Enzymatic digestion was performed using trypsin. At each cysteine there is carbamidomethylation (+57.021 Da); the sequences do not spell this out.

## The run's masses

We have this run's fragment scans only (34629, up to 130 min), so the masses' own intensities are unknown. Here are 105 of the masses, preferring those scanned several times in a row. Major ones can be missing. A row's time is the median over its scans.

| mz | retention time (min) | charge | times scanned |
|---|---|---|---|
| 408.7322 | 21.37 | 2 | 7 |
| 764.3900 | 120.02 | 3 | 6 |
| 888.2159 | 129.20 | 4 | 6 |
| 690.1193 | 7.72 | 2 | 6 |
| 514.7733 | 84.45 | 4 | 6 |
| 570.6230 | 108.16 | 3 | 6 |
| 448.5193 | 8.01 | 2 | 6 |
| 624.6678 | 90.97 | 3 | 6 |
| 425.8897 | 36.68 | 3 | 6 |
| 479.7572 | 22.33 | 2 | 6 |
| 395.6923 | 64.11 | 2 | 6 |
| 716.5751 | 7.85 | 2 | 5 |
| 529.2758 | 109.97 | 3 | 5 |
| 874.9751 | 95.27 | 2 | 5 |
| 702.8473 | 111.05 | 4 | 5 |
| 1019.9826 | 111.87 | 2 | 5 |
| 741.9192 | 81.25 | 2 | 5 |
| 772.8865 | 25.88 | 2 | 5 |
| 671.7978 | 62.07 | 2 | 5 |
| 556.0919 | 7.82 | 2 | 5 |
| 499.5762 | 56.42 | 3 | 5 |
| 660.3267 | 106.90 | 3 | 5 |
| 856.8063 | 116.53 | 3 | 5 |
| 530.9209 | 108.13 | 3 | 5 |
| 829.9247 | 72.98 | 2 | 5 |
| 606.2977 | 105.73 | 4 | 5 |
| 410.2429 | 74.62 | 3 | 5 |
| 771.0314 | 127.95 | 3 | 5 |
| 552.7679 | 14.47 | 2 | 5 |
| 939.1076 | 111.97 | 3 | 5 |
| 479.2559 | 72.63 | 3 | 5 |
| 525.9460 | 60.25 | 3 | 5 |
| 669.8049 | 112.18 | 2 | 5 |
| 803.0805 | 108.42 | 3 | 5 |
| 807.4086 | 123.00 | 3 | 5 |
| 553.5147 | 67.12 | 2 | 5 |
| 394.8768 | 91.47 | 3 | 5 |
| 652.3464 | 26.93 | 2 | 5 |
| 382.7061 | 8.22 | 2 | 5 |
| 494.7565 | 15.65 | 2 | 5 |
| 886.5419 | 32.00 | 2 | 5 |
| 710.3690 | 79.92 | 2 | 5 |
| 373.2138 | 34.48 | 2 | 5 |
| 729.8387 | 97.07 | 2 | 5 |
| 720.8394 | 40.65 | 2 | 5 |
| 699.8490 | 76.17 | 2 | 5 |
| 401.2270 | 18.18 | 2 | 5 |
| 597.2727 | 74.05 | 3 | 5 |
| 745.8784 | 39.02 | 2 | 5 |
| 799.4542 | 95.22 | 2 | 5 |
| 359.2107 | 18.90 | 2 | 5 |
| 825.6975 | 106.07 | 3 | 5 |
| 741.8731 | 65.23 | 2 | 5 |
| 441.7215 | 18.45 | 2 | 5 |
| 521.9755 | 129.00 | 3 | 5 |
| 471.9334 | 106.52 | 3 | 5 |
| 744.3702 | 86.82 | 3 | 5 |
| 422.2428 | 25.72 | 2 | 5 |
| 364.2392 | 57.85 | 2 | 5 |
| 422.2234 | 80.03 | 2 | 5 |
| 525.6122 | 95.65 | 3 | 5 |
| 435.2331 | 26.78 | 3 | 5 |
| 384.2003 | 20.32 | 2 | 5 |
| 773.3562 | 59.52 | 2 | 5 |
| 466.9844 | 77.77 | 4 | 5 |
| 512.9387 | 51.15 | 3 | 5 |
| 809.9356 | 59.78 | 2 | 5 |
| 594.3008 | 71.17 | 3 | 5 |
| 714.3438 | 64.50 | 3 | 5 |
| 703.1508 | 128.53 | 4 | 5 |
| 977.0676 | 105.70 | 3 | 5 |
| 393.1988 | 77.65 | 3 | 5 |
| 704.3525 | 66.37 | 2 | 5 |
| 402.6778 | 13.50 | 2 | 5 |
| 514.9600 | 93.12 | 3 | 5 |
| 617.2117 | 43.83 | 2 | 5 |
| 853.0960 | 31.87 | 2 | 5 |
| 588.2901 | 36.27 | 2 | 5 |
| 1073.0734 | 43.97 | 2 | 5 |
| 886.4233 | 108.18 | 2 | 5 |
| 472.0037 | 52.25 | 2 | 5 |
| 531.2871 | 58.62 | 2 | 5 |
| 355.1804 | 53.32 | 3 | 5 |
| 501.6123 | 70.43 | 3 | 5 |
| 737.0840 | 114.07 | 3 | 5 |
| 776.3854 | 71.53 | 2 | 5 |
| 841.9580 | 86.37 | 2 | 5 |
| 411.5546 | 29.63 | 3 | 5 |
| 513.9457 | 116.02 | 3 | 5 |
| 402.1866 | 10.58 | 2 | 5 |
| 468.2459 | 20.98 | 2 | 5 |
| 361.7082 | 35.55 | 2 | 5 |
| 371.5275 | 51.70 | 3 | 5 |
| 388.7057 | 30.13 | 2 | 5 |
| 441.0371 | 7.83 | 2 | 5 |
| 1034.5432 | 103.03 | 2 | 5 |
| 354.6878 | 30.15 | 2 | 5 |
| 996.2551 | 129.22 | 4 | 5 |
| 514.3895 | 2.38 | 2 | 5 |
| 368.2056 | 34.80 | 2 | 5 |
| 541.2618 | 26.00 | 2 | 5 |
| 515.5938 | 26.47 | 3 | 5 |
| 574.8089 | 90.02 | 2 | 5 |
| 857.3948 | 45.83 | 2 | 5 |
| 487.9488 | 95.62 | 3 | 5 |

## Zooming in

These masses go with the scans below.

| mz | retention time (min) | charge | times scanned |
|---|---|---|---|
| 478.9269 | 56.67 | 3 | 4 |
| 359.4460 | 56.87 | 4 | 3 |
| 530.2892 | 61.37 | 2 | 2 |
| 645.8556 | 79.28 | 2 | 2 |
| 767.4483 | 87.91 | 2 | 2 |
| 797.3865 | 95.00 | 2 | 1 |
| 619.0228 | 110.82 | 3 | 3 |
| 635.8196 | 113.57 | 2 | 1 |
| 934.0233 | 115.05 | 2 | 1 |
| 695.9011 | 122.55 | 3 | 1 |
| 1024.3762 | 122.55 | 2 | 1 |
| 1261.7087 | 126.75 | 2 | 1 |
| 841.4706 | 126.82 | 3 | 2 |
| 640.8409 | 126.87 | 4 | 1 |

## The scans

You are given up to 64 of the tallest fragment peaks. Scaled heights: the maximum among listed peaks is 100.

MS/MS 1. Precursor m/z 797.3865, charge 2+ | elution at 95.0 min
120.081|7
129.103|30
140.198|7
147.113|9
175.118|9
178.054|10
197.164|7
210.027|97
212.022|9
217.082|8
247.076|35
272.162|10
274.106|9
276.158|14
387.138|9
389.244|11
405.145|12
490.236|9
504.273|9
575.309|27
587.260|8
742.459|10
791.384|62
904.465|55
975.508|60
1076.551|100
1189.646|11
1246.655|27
Rank 1: MDTGLTAISEADIEK (confidence 99%)
Assigned peaks:
129.103  y1-H2O
147.113  y1
217.082  int(DT)
247.076  b2
272.162  int(TGL)
274.106  int(DTG)
276.158  y2
387.138  b4-H2O
389.244  y3
405.145  b4
504.273  y4
575.309  y5
791.384  y7
904.465  y8
975.508  y9
1076.551  y10
1189.646  y11
1246.655  y12

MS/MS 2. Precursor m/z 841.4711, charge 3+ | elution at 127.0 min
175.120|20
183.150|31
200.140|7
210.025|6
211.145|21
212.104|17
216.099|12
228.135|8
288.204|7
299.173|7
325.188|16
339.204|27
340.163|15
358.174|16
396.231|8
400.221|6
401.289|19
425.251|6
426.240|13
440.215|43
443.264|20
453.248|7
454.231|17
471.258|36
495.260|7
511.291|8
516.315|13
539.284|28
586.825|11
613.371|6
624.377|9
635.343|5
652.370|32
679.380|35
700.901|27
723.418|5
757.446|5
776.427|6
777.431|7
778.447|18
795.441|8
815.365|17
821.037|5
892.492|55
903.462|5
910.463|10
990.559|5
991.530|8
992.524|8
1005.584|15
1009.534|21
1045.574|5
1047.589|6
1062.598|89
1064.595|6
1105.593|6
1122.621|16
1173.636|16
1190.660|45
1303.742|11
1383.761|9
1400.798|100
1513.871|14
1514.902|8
Rank 1: AATNIPNIDVLPIQGINVYDILR (confidence 99%)
Assigned peaks:
175.120  y1
183.150  int(IP-CO)
200.140  int(NI-CO)
211.145  int(IP)
212.104  int(PN)
216.099  int(TN)
228.135  int(NI)
288.204  y2
299.173  int(IQG)
325.188  int(NIP)
339.204  int(PIQ)
340.163  b4-H2O
358.174  b4
400.221  int(ATNI)
401.289  y3
426.240  int(TNIP)
440.215  int(PNID)
443.264  a5
453.248  b5-H2O
454.231  b5-NH3
471.258  b5
516.315  y4
539.284  int(PNIDV)
586.825  y10-H2O²⁺
652.370  y11²⁺
679.380  y5
700.901  y12²⁺
757.446  y13²⁺
777.431  b8-H2O
778.447  y6
795.441  b8
892.492  y7
910.463  b9
991.530  b10-H2O
992.524  b10-H2O iso1
1005.584  y8
1009.534  b10
1045.574  y9-NH3
1062.598  y9
1105.593  b11-NH3
1122.621  b11
1173.636  y10-NH3
1190.660  y10
1303.742  y11
1383.761  y12-NH3
1400.798  y12
1513.871  y13

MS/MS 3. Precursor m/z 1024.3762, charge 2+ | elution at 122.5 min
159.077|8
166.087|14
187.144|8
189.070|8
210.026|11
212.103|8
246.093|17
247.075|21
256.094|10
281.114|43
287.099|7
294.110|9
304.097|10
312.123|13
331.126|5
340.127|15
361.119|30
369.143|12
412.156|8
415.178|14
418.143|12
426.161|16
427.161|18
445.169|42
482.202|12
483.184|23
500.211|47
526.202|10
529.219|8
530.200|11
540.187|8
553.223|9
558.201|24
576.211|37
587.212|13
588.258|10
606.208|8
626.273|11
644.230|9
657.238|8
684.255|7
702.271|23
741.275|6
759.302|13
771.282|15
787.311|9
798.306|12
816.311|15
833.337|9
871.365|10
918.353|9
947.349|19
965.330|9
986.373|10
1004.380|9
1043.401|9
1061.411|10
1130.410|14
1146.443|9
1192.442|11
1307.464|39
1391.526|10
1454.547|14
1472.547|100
Rank 1: DSAGGGMPGGMGGGGMGGMGGMDF (confidence 99%)
Assigned peaks:
166.087  y1
212.103  int(PGG)
246.093  int(GGM)
256.094  b3-H2O
281.114  y2
304.097  int(GMD)
331.126  b4
361.119  int(GGMD)
412.156  y3
427.161  b6-H2O
445.169  b6
526.202  y5
558.201  b7-H2O
576.211  b7
657.238  y6
771.282  y8
787.311  b10
918.353  b11
1130.410  y13
1146.443  b15
1391.526  b18
1454.547  y17-H2O
1472.547  y17

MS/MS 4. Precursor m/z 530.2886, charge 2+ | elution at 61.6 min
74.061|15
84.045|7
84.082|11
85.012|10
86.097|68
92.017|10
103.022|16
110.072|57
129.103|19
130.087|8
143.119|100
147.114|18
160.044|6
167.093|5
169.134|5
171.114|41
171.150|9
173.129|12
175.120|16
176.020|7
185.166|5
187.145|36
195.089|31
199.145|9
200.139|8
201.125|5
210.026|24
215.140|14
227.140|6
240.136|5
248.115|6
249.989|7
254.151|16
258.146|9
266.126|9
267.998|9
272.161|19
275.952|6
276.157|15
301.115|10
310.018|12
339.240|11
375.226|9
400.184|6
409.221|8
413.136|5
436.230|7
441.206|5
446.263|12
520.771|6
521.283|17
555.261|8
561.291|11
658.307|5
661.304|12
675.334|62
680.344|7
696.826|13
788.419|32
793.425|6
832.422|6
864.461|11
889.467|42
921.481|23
Rank 1: GLTLNDAVEK (confidence 99%)
Assigned peaks:
74.061  Imm-T
84.045  Imm-E-H2O
84.082  Imm-K-NH3
86.097  Imm-L/I
129.103  y1-H2O
130.087  y1-NH3
143.119  a2
147.114  y1
171.114  b2
187.145  int(LT-CO)
215.140  int(LT)
254.151  b3-H2O
258.146  y2-H2O
272.161  b3
276.157  y2
301.115  int(NDA)
375.226  y3
400.184  int(NDAV)
436.230  y8-H2O²⁺
446.263  y4
521.283  precursor-H2O²⁺
561.291  y5
658.307  y6-NH3
675.334  y6
788.419  y7
889.467  y8

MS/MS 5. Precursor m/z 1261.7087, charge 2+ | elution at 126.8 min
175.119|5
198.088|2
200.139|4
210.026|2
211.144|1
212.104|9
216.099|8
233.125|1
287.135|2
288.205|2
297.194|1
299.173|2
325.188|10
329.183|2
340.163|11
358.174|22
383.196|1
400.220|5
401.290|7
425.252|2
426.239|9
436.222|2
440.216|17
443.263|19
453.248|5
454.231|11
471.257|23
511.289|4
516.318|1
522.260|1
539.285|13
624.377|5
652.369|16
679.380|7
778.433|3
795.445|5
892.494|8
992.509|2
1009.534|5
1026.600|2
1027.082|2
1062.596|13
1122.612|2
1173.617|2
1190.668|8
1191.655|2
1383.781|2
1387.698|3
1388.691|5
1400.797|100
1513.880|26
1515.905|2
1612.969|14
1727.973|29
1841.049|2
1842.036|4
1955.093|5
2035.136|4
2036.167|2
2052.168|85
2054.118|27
Same neutral mass as scan 2, in a different charge state and at about the same time. Recurring here: that scan's y5, y6, y7, y9, y10, y11²⁺, y12 and y13.
Rank 1: AATNIPNIDVLPIQGINVYDILR (confidence 99%)
Assigned peaks:
175.119  y1
198.088  int(TN-H2O)
211.144  int(IP)
212.104  int(PN)
216.099  int(TN)
287.135  int(ATN)
288.205  y2
299.173  int(IQG)
325.188  int(NIP)
329.183  int(TNI)
340.163  b4-H2O
358.174  b4
400.220  int(ATNI)
401.290  y3
426.239  int(TNIP)
440.216  int(PNID)
443.263  a5
453.248  b5-H2O
454.231  b5-NH3
471.257  b5
516.318  y4
539.285  int(PNIDV)
652.369  y11²⁺
679.380  y5
778.433  y6
795.445  b8
892.494  y7
992.509  b10-NH3
1009.534  b10
1062.596  y9
1122.612  b11
1173.617  y10-NH3
1190.668  y10
1383.781  y12-NH3
1400.797  y12
1513.880  y13
1612.969  y14
1727.973  y15
1841.049  y16
1955.093  y17
2035.136  y18-NH3
2052.168  y18

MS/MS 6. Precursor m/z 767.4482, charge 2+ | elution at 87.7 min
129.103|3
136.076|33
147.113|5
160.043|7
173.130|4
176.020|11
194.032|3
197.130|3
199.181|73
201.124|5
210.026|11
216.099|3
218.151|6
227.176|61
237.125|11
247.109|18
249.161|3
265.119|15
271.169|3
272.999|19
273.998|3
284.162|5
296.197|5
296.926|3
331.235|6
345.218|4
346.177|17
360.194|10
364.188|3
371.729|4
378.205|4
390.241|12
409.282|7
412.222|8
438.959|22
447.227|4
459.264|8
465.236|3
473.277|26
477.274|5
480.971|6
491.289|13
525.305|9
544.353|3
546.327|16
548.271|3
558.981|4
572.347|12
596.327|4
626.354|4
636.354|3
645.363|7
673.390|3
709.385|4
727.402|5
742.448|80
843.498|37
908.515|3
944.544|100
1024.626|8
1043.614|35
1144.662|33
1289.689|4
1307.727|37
Rank 1: LIYTVTTPVSQIAK (confidence 99%)
Assigned peaks:
129.103  y1-H2O
136.076  Imm-Y
147.113  y1
197.130  int(PV)
199.181  a2
201.124  y2-NH3
216.099  int(SQ)
218.151  y2
227.176  b2
237.125  int(YT-CO)
247.109  int(YT-H2O)
265.119  int(YT)
284.162  int(PVS)
331.235  y3
346.177  int(YTV-H2O)
360.194  int(IYT-H2O)
364.188  int(YTV)
371.729  y7²⁺
378.205  int(IYT)
390.241  b3
412.222  int(PVSQ)
465.236  int(YTVT)
473.277  b4-H2O
477.274  int(IYTV)
491.289  b4
525.305  int(PVSQI)
546.327  y5
572.347  b5-H2O
645.363  y12-H2O²⁺
673.390  b6-H2O
742.448  y7
843.498  y8
944.544  y9
1043.614  y10
1144.662  y11
1307.727  y12

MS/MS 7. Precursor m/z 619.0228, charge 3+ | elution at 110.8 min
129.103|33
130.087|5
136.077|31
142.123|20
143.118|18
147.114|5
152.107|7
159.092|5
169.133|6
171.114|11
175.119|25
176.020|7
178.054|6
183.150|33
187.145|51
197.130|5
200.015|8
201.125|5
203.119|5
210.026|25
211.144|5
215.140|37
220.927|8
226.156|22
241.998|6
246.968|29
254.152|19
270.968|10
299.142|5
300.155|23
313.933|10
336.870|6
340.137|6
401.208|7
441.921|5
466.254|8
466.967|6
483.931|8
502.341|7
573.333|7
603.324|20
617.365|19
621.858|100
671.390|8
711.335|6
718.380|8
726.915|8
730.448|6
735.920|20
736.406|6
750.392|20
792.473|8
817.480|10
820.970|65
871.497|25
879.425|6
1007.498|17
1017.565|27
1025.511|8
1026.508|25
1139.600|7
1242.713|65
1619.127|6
Rank 1: LTGIEVPKAESLDILTR (confidence 99%)
Assigned peaks:
143.118  int(GI-CO)
171.114  int(GI)
175.119  y1
187.145  a2
197.130  b2-H2O
201.125  int(SL)
215.140  b2
226.156  int(PK)
254.152  b3-H2O
300.155  int(GIE)
401.208  int(TGIE)
502.341  y4
573.333  y10²⁺
617.365  y5
621.858  y11²⁺
671.390  y12²⁺
726.915  y13-H2O²⁺
730.448  y6
735.920  y13²⁺
792.473  y14²⁺
817.480  y7
820.970  y15²⁺
871.497  y16²⁺
1017.565  y9
1242.713  y11

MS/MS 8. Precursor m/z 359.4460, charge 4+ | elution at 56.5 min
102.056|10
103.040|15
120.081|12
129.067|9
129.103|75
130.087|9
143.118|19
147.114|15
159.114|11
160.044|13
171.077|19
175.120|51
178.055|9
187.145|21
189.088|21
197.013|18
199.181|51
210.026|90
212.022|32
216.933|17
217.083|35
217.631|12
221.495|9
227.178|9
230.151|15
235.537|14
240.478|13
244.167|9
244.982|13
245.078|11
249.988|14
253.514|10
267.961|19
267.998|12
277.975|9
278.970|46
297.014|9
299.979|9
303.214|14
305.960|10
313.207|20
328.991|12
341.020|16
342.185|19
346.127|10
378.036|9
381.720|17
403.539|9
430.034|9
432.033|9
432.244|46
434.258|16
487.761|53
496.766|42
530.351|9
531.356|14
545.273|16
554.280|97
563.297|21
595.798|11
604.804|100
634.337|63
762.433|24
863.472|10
Rank 1: IITDETKAEMKR (confidence 98%)
Assigned peaks:
102.056  Imm-E
175.120  y1
189.088  int(TD-CO)
199.181  a2
217.083  int(TD)
217.631  y3²⁺
227.178  b2
230.151  int(TK)
245.078  int(DE)
303.214  y2
346.127  int(TDE)
381.720  y6²⁺
403.539  y10³⁺
432.244  y7²⁺
434.258  y3
487.761  y8-H2O²⁺
496.766  y8²⁺
545.273  y9-H2O²⁺
554.280  y9²⁺
563.297  y4
595.798  y10-H2O²⁺
604.804  y10²⁺
634.337  y5
762.433  y6

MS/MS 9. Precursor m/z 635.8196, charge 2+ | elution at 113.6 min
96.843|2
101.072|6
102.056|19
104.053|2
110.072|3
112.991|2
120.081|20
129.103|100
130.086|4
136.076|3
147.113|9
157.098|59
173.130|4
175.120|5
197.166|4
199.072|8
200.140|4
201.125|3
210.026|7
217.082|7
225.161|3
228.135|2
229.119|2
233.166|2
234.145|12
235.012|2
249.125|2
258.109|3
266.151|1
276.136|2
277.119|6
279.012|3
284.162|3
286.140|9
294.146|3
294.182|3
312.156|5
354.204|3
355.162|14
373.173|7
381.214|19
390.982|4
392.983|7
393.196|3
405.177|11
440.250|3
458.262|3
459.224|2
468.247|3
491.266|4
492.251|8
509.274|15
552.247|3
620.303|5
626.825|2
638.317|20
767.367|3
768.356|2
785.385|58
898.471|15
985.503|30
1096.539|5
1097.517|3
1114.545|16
Rank 1: GVESIFEQFSK (confidence 99%)
Assigned peaks:
101.072  Imm-Q
102.056  Imm-E
120.081  Imm-F
129.103  a2
130.086  y1-NH3
147.113  y1
157.098  b2
173.130  int(SI-CO)
199.072  int(ES-H2O)
201.125  int(SI)
217.082  int(ES)
229.119  int(VE)
234.145  y2
249.125  int(FE-CO)
258.109  int(EQ)
276.136  int(QF)
277.119  int(FE)
286.140  b3
355.162  b4-H2O
373.173  b4
381.214  y3
393.196  y6²⁺
405.177  int(FEQ)
468.247  b5-H2O
491.266  y4-H2O
492.251  y4-NH3
509.274  y4
552.247  int(FEQF)
620.303  y5-H2O
638.317  y5
768.356  y6-NH3
785.385  y6
898.471  y7
985.503  y8
1096.539  y9-H2O
1097.517  y9-NH3
1114.545  y9

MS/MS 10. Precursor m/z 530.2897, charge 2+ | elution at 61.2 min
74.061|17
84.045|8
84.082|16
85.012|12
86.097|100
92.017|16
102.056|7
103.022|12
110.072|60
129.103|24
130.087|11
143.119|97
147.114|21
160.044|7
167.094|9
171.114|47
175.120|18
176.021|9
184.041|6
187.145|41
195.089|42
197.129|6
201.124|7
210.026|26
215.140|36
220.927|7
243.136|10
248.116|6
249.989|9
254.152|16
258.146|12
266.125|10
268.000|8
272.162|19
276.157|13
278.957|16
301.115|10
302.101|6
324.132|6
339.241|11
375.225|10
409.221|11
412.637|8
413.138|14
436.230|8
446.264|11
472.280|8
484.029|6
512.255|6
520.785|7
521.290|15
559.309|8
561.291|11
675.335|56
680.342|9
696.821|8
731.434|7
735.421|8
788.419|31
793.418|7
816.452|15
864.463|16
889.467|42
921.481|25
Same precursor as scan 4 and at about the same time. The peaks in common include scan 4's y1, y2, y3, y4, y5, y6, y7 and y8.
Rank 1: GLTLNDAVEK (confidence 99%)
Assigned peaks:
74.061  Imm-T
84.045  Imm-E-H2O
84.082  Imm-K-NH3
86.097  Imm-L/I
102.056  Imm-E
129.103  y1-H2O
130.087  y1-NH3
143.119  a2
147.114  y1
171.114  b2
187.145  int(LT-CO)
197.129  int(LT-H2O)
215.140  int(LT)
254.152  b3-H2O
258.146  y2-H2O
272.162  b3
276.157  y2
301.115  int(NDA)
375.225  y3
436.230  y8-H2O²⁺
446.264  y4
521.290  precursor-H2O²⁺
561.291  y5
675.335  y6
788.419  y7
889.467  y8

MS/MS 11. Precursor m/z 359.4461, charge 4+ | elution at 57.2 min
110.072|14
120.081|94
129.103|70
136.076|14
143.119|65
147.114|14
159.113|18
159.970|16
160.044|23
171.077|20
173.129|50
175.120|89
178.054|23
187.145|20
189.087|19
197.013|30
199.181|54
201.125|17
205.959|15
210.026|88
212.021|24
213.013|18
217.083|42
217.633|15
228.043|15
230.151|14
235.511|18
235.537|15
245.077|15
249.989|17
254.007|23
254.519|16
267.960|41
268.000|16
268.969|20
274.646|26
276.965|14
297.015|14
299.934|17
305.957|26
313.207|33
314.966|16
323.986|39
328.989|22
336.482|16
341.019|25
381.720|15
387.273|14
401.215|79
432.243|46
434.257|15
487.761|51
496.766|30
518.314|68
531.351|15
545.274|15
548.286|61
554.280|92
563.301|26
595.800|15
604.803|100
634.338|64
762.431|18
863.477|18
The same precursor as scan 8. Shared peaks include that scan's y4, y5, y6, y6²⁺, y7²⁺, y8²⁺, y9²⁺ and y10²⁺.
Rank 1: IITDETKAEMKR (confidence 95%)
Assigned peaks:
175.120  y1
199.181  a2
217.633  y3²⁺
381.720  y6²⁺
432.243  y7²⁺
434.257  y3
487.761  y8-H2O²⁺
496.766  y8²⁺
545.274  y9-H2O²⁺
554.280  y9²⁺
563.301  y4
595.800  y10-H2O²⁺
604.803  y10²⁺
634.338  y5
762.431  y6
863.477  y7

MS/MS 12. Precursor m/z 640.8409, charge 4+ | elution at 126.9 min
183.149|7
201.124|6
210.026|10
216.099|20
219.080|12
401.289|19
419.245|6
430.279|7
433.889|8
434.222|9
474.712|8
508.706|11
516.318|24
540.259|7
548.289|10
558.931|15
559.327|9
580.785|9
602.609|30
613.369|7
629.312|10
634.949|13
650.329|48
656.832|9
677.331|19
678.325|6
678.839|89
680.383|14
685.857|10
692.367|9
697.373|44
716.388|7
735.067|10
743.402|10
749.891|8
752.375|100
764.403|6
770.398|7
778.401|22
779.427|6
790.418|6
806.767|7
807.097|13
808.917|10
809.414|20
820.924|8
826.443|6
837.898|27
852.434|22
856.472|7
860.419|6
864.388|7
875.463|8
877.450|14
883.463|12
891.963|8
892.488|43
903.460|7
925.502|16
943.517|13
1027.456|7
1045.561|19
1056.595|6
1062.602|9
Rank 1: VDLKGETLSIFGPWRGEDEALAR at M+1 (confidence 90%)
Assigned peaks:
430.279  y4
433.889  y11³⁺
434.222  y11³⁺ iso1
559.327  y5
650.329  y11²⁺
678.839  y12²⁺
743.402  b7
752.375  y13²⁺
808.917  y14²⁺
809.414  y14²⁺ iso1
852.434  y15²⁺
860.419  y8
925.502  b9-H2O
943.517  b9
1056.595  b10

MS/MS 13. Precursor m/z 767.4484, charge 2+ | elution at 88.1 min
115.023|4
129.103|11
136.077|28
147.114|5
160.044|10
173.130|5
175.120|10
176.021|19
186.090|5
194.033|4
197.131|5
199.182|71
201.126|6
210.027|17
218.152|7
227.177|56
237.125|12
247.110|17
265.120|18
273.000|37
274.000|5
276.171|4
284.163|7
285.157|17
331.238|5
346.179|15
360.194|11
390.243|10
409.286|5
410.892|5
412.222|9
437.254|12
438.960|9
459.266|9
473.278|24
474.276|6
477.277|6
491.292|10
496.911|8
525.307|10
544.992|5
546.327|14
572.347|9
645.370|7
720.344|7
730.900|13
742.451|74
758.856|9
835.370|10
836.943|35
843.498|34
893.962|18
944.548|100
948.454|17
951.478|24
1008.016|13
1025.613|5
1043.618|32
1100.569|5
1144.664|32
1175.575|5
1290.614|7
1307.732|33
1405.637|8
The same precursor as scan 6 and at about the same time. The peaks in common include scan 6's y3, y5, y7, y8, y9, y10, y11 and y12.
Rank 1: LIYTVTTPVSQIAK (confidence 99%)
Assigned peaks:
129.103  y1-H2O
136.077  Imm-Y
147.114  y1
197.131  int(PV)
199.182  a2
201.126  y2-NH3
218.152  y2
227.177  b2
237.125  int(YT-CO)
247.110  int(YT-H2O)
265.120  int(YT)
284.163  int(PVS)
331.238  y3
390.243  b3
412.222  int(PVSQ)
473.278  b4-H2O
477.277  int(IYTV)
491.292  b4
525.307  int(PVSQI)
546.327  y5
572.347  b5-H2O
645.370  y12-H2O²⁺
742.451  y7
843.498  y8
944.548  y9
1025.613  y10-H2O
1043.618  y10
1144.664  y11
1307.732  y12
Further peaks fit a co-eluting peptide: KDDNLLDMDEVAR (2+), giving y1 175.120, y6 720.344, y7 835.370, y8 948.454, y10 1175.575, y11 1290.614, y12 1405.637

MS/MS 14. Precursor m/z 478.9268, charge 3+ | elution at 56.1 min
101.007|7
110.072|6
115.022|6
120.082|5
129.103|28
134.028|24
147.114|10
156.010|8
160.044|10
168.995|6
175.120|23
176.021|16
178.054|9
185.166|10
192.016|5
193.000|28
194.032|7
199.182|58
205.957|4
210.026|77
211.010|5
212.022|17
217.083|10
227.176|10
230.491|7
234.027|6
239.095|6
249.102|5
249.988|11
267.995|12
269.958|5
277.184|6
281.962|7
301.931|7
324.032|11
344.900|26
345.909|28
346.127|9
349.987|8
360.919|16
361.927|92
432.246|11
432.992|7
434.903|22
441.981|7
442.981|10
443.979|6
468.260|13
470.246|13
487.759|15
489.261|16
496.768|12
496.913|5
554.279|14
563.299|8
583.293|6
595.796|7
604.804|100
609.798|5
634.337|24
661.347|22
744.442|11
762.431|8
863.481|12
Same neutral mass as scan 11, in a different charge state. Shared peaks include scan 11's y4, y5, y6, y7, y7²⁺, y8²⁺, y9²⁺ and y10²⁺.
Rank 1: IITDETKAEMKR (confidence 98%)
Assigned peaks:
175.120  y1
199.182  a2
227.176  b2
346.127  int(TDE)
432.246  y7²⁺
487.759  y8-H2O²⁺
496.768  y8²⁺
554.279  y9²⁺
563.299  y4
595.796  y10-H2O²⁺
604.804  y10²⁺
634.337  y5
661.347  y11²⁺
762.431  y6
863.481  y7

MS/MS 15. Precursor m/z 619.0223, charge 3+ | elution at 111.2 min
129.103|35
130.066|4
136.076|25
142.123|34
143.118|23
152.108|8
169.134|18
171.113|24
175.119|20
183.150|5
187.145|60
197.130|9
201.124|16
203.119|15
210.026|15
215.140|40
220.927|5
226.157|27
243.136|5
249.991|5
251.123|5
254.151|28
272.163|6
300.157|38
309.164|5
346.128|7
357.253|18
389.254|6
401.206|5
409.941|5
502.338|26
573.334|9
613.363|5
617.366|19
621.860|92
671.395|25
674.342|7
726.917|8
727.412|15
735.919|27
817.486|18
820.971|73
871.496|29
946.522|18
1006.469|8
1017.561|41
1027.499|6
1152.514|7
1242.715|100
Same precursor as scan 7 and at about the same time. Shared peaks include that scan's y9, y10²⁺, y11, y11²⁺, y12²⁺, y13²⁺, y15²⁺ and y16²⁺.
Rank 1: LTGIEVPKAESLDILTR (confidence 99%)
Assigned peaks:
143.118  int(GI-CO)
171.113  int(GI)
175.119  y1
187.145  a2
197.130  b2-H2O
201.124  int(SL)
215.140  b2
226.157  int(PK)
243.136  int(IE)
254.151  b3-H2O
272.163  b3
300.157  int(GIE)
389.254  y3
401.206  int(TGIE)
502.338  y4
573.334  y10²⁺
613.363  b6
617.366  y5
621.860  y11²⁺
671.395  y12²⁺
726.917  y13-H2O²⁺
727.412  y13-NH3²⁺
735.919  y13²⁺
817.486  y7
820.971  y15²⁺
871.496  y16²⁺
946.522  y8
1017.561  y9
1242.715  y11

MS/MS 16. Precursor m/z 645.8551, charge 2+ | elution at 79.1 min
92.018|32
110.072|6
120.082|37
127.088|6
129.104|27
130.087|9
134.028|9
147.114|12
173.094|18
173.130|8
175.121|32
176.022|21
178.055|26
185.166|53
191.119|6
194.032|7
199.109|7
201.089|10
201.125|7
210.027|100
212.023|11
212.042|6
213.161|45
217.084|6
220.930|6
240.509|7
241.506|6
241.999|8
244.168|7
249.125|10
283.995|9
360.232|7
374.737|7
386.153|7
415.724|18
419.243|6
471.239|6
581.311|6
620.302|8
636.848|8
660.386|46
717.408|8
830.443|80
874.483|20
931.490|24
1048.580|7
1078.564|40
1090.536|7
Rank 1: VIFTPIASDATR (confidence 90%)
Assigned peaks:
120.082  Imm-F
173.094  int(AT)
175.121  y1
185.166  a2
199.109  int(TP)
213.161  b2
249.125  int(FT)
360.232  b3
415.724  y8²⁺
620.302  y6
636.848  precursor-H2O²⁺
830.443  y8
931.490  y9
1078.564  y10

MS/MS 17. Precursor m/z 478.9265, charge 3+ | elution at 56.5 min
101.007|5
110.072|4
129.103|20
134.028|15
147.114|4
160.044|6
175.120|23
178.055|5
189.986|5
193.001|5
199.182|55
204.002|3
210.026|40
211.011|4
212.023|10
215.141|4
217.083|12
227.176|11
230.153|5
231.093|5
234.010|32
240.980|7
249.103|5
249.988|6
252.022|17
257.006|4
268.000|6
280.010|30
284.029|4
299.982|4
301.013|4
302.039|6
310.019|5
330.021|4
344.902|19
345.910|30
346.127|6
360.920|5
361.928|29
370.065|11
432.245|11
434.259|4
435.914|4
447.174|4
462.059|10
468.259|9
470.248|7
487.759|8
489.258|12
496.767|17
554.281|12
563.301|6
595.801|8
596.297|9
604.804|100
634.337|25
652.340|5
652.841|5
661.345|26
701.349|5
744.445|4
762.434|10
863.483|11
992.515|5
The same precursor as scan 14 and at about the same time. The peaks in common include that scan's y5, y6, y7, y7²⁺, y8²⁺, y9²⁺, y10²⁺ and y11²⁺.
Rank 1: IITDETKAEMKR (confidence 99%)
Assigned peaks:
175.120  y1
199.182  a2
215.141  int(IT)
217.083  int(TD)
227.176  b2
230.153  int(TK)
346.127  int(TDE)
432.245  y7²⁺
434.259  y3
447.174  int(TDET)
487.759  y8-H2O²⁺
496.767  y8²⁺
554.281  y9²⁺
563.301  y4
595.801  y10-H2O²⁺
596.297  y10-NH3²⁺
604.804  y10²⁺
634.337  y5
652.340  y11-H2O²⁺
652.841  y11-H2O²⁺ iso1
661.345  y11²⁺
762.434  y6
863.483  y7

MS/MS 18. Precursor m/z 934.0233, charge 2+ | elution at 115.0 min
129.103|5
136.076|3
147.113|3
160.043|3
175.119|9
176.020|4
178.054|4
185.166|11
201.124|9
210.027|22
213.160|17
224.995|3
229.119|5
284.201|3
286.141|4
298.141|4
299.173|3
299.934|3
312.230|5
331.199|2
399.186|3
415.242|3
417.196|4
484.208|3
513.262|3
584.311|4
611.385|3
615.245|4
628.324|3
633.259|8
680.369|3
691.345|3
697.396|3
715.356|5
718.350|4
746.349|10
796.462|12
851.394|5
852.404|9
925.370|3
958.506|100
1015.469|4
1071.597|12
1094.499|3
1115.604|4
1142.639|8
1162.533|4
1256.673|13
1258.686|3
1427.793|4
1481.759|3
Rank 1: IVVEGLNAIPGISCVTPK (confidence 90%)
Assigned peaks:
129.103  y1-H2O
147.113  y1
185.166  a2
201.124  int(IS)
213.160  b2
229.119  int(VE)
286.141  int(VEG)
299.173  int(LNA)
312.230  b3
611.385  b6
691.345  y6
796.462  b8
958.506  y9
1071.597  y10
1142.639  y11
1256.673  y12

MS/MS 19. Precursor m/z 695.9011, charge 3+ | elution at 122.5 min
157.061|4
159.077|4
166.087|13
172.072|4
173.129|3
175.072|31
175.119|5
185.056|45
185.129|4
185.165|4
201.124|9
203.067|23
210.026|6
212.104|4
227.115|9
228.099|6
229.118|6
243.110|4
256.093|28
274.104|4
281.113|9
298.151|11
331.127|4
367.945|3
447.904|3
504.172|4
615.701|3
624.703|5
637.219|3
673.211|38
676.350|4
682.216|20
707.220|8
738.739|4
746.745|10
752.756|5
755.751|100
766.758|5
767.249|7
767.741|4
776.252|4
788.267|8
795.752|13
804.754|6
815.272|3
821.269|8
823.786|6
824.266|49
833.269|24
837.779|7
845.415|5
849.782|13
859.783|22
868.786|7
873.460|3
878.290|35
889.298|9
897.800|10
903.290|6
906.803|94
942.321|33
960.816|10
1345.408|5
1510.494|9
Rank 1: DSAGGGMPGGMGGGGMGGMGGMDF, carrying a calcium ion in place of two protons (+37.947 Da) at an undetermined site (confidence 40%)
Assigned peaks:
166.087  y1
175.072  a2
185.056  b2-H2O
203.067  b2
256.093  b3-H2O
274.104  b3
331.127  b4
1510.494  y17

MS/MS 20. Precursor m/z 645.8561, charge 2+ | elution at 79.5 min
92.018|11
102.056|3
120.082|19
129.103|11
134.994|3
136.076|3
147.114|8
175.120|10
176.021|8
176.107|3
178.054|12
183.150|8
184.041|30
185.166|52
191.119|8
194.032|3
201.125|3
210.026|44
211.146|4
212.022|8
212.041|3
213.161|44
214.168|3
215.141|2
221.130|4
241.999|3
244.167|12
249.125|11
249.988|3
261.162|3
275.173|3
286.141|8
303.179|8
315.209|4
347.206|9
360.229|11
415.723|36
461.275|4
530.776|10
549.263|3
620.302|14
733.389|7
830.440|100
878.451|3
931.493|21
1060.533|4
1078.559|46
Same precursor as scan 16 and at about the same time. Shared peaks include scan 16's b2, b3, y1, y6, y8, y8²⁺, y9 and y10.
Rank 1: VIFTPIASDATR (confidence 99%)
Assigned peaks:
120.082  Imm-F
175.120  y1
183.150  int(PI-CO)
185.166  a2
211.146  int(PI)
213.161  b2
221.130  int(FT-CO)
249.125  int(FT)
261.162  int(IF)
347.206  y3
360.229  b3
415.723  y8²⁺
461.275  b4
530.776  y10-H2O²⁺
549.263  y5
620.302  y6
733.389  y7
830.440  y8
931.493  y9
1060.533  y10-H2O
1078.559  y10

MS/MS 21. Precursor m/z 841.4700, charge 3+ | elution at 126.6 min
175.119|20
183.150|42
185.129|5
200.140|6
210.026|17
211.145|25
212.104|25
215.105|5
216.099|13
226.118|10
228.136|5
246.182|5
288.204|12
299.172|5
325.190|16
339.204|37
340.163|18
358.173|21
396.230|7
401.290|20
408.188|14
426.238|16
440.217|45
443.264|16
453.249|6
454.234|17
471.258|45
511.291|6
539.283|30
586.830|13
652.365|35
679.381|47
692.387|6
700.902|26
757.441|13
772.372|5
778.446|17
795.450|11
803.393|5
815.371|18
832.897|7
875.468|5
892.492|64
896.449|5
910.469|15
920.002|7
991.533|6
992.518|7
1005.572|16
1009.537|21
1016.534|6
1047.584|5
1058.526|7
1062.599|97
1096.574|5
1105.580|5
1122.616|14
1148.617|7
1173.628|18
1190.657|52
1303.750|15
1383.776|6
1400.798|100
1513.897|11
Same precursor as scan 2 and at about the same time. Shared peaks include scan 2's y9, y10, y11, y11²⁺, y12, y12²⁺, y13 and y13²⁺.
Rank 1: AATNIPNIDVLPIQGINVYDILR (confidence 99%)
Assigned peaks:
175.119  y1
183.150  int(IP-CO)
200.140  int(NI-CO)
211.145  int(IP)
212.104  int(PN)
215.105  int(DV)
216.099  int(TN)
226.118  b3-H2O
228.136  int(NI)
288.204  y2
299.172  int(IQG)
325.190  int(NIP)
339.204  int(PIQ)
340.163  b4-H2O
358.173  b4
401.290  y3
426.238  int(TNIP)
440.217  int(PNID)
443.264  a5
453.249  b5-H2O
454.234  b5-NH3
471.258  b5
539.283  int(PNIDV)
586.830  y10-H2O²⁺
652.365  y11²⁺
679.381  y5
692.387  y12-NH3²⁺
700.902  y12²⁺
757.441  y13²⁺
778.446  y6
795.450  b8
875.468  y7-NH3
892.492  y7
910.469  b9
991.533  b10-H2O
992.518  b10-NH3
1005.572  y8
1009.537  b10
1062.599  y9
1105.580  b11-NH3
1122.616  b11
1173.628  y10-NH3
1190.657  y10
1303.750  y11
1383.776  y12-NH3
1400.798  y12
1513.897  y13

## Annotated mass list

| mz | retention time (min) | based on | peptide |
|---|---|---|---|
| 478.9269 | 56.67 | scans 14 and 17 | IITDETKAEMKR |
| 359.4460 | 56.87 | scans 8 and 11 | IITDETKAEMKR |
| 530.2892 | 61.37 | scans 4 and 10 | GLTLNDAVEK |
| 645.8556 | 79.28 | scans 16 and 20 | VIFTPIASDATR |
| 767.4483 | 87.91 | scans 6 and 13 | LIYTVTTPVSQIAK |
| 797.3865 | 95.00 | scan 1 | MDTGLTAISEADIEK |
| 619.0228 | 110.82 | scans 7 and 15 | LTGIEVPKAESLDILTR |
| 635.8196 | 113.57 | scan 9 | GVESIFEQFSK |
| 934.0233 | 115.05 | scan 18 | IVVEGLNAIPGISCVTPK |
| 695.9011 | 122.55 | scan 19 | DSAGGGMPGGMGGGGMGGMGGMDF and a calcium ion in place of two protons (+37.947 Da), position not fixed by the fragments (only a guess) |
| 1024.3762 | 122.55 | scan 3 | DSAGGGMPGGMGGGGMGGMGGMDF |
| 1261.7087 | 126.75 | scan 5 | AATNIPNIDVLPIQGINVYDILR |
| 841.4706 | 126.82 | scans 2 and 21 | AATNIPNIDVLPIQGINVYDILR |
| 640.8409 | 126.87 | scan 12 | VDLKGETLSIFGPWRGEDEALAR at M+1 |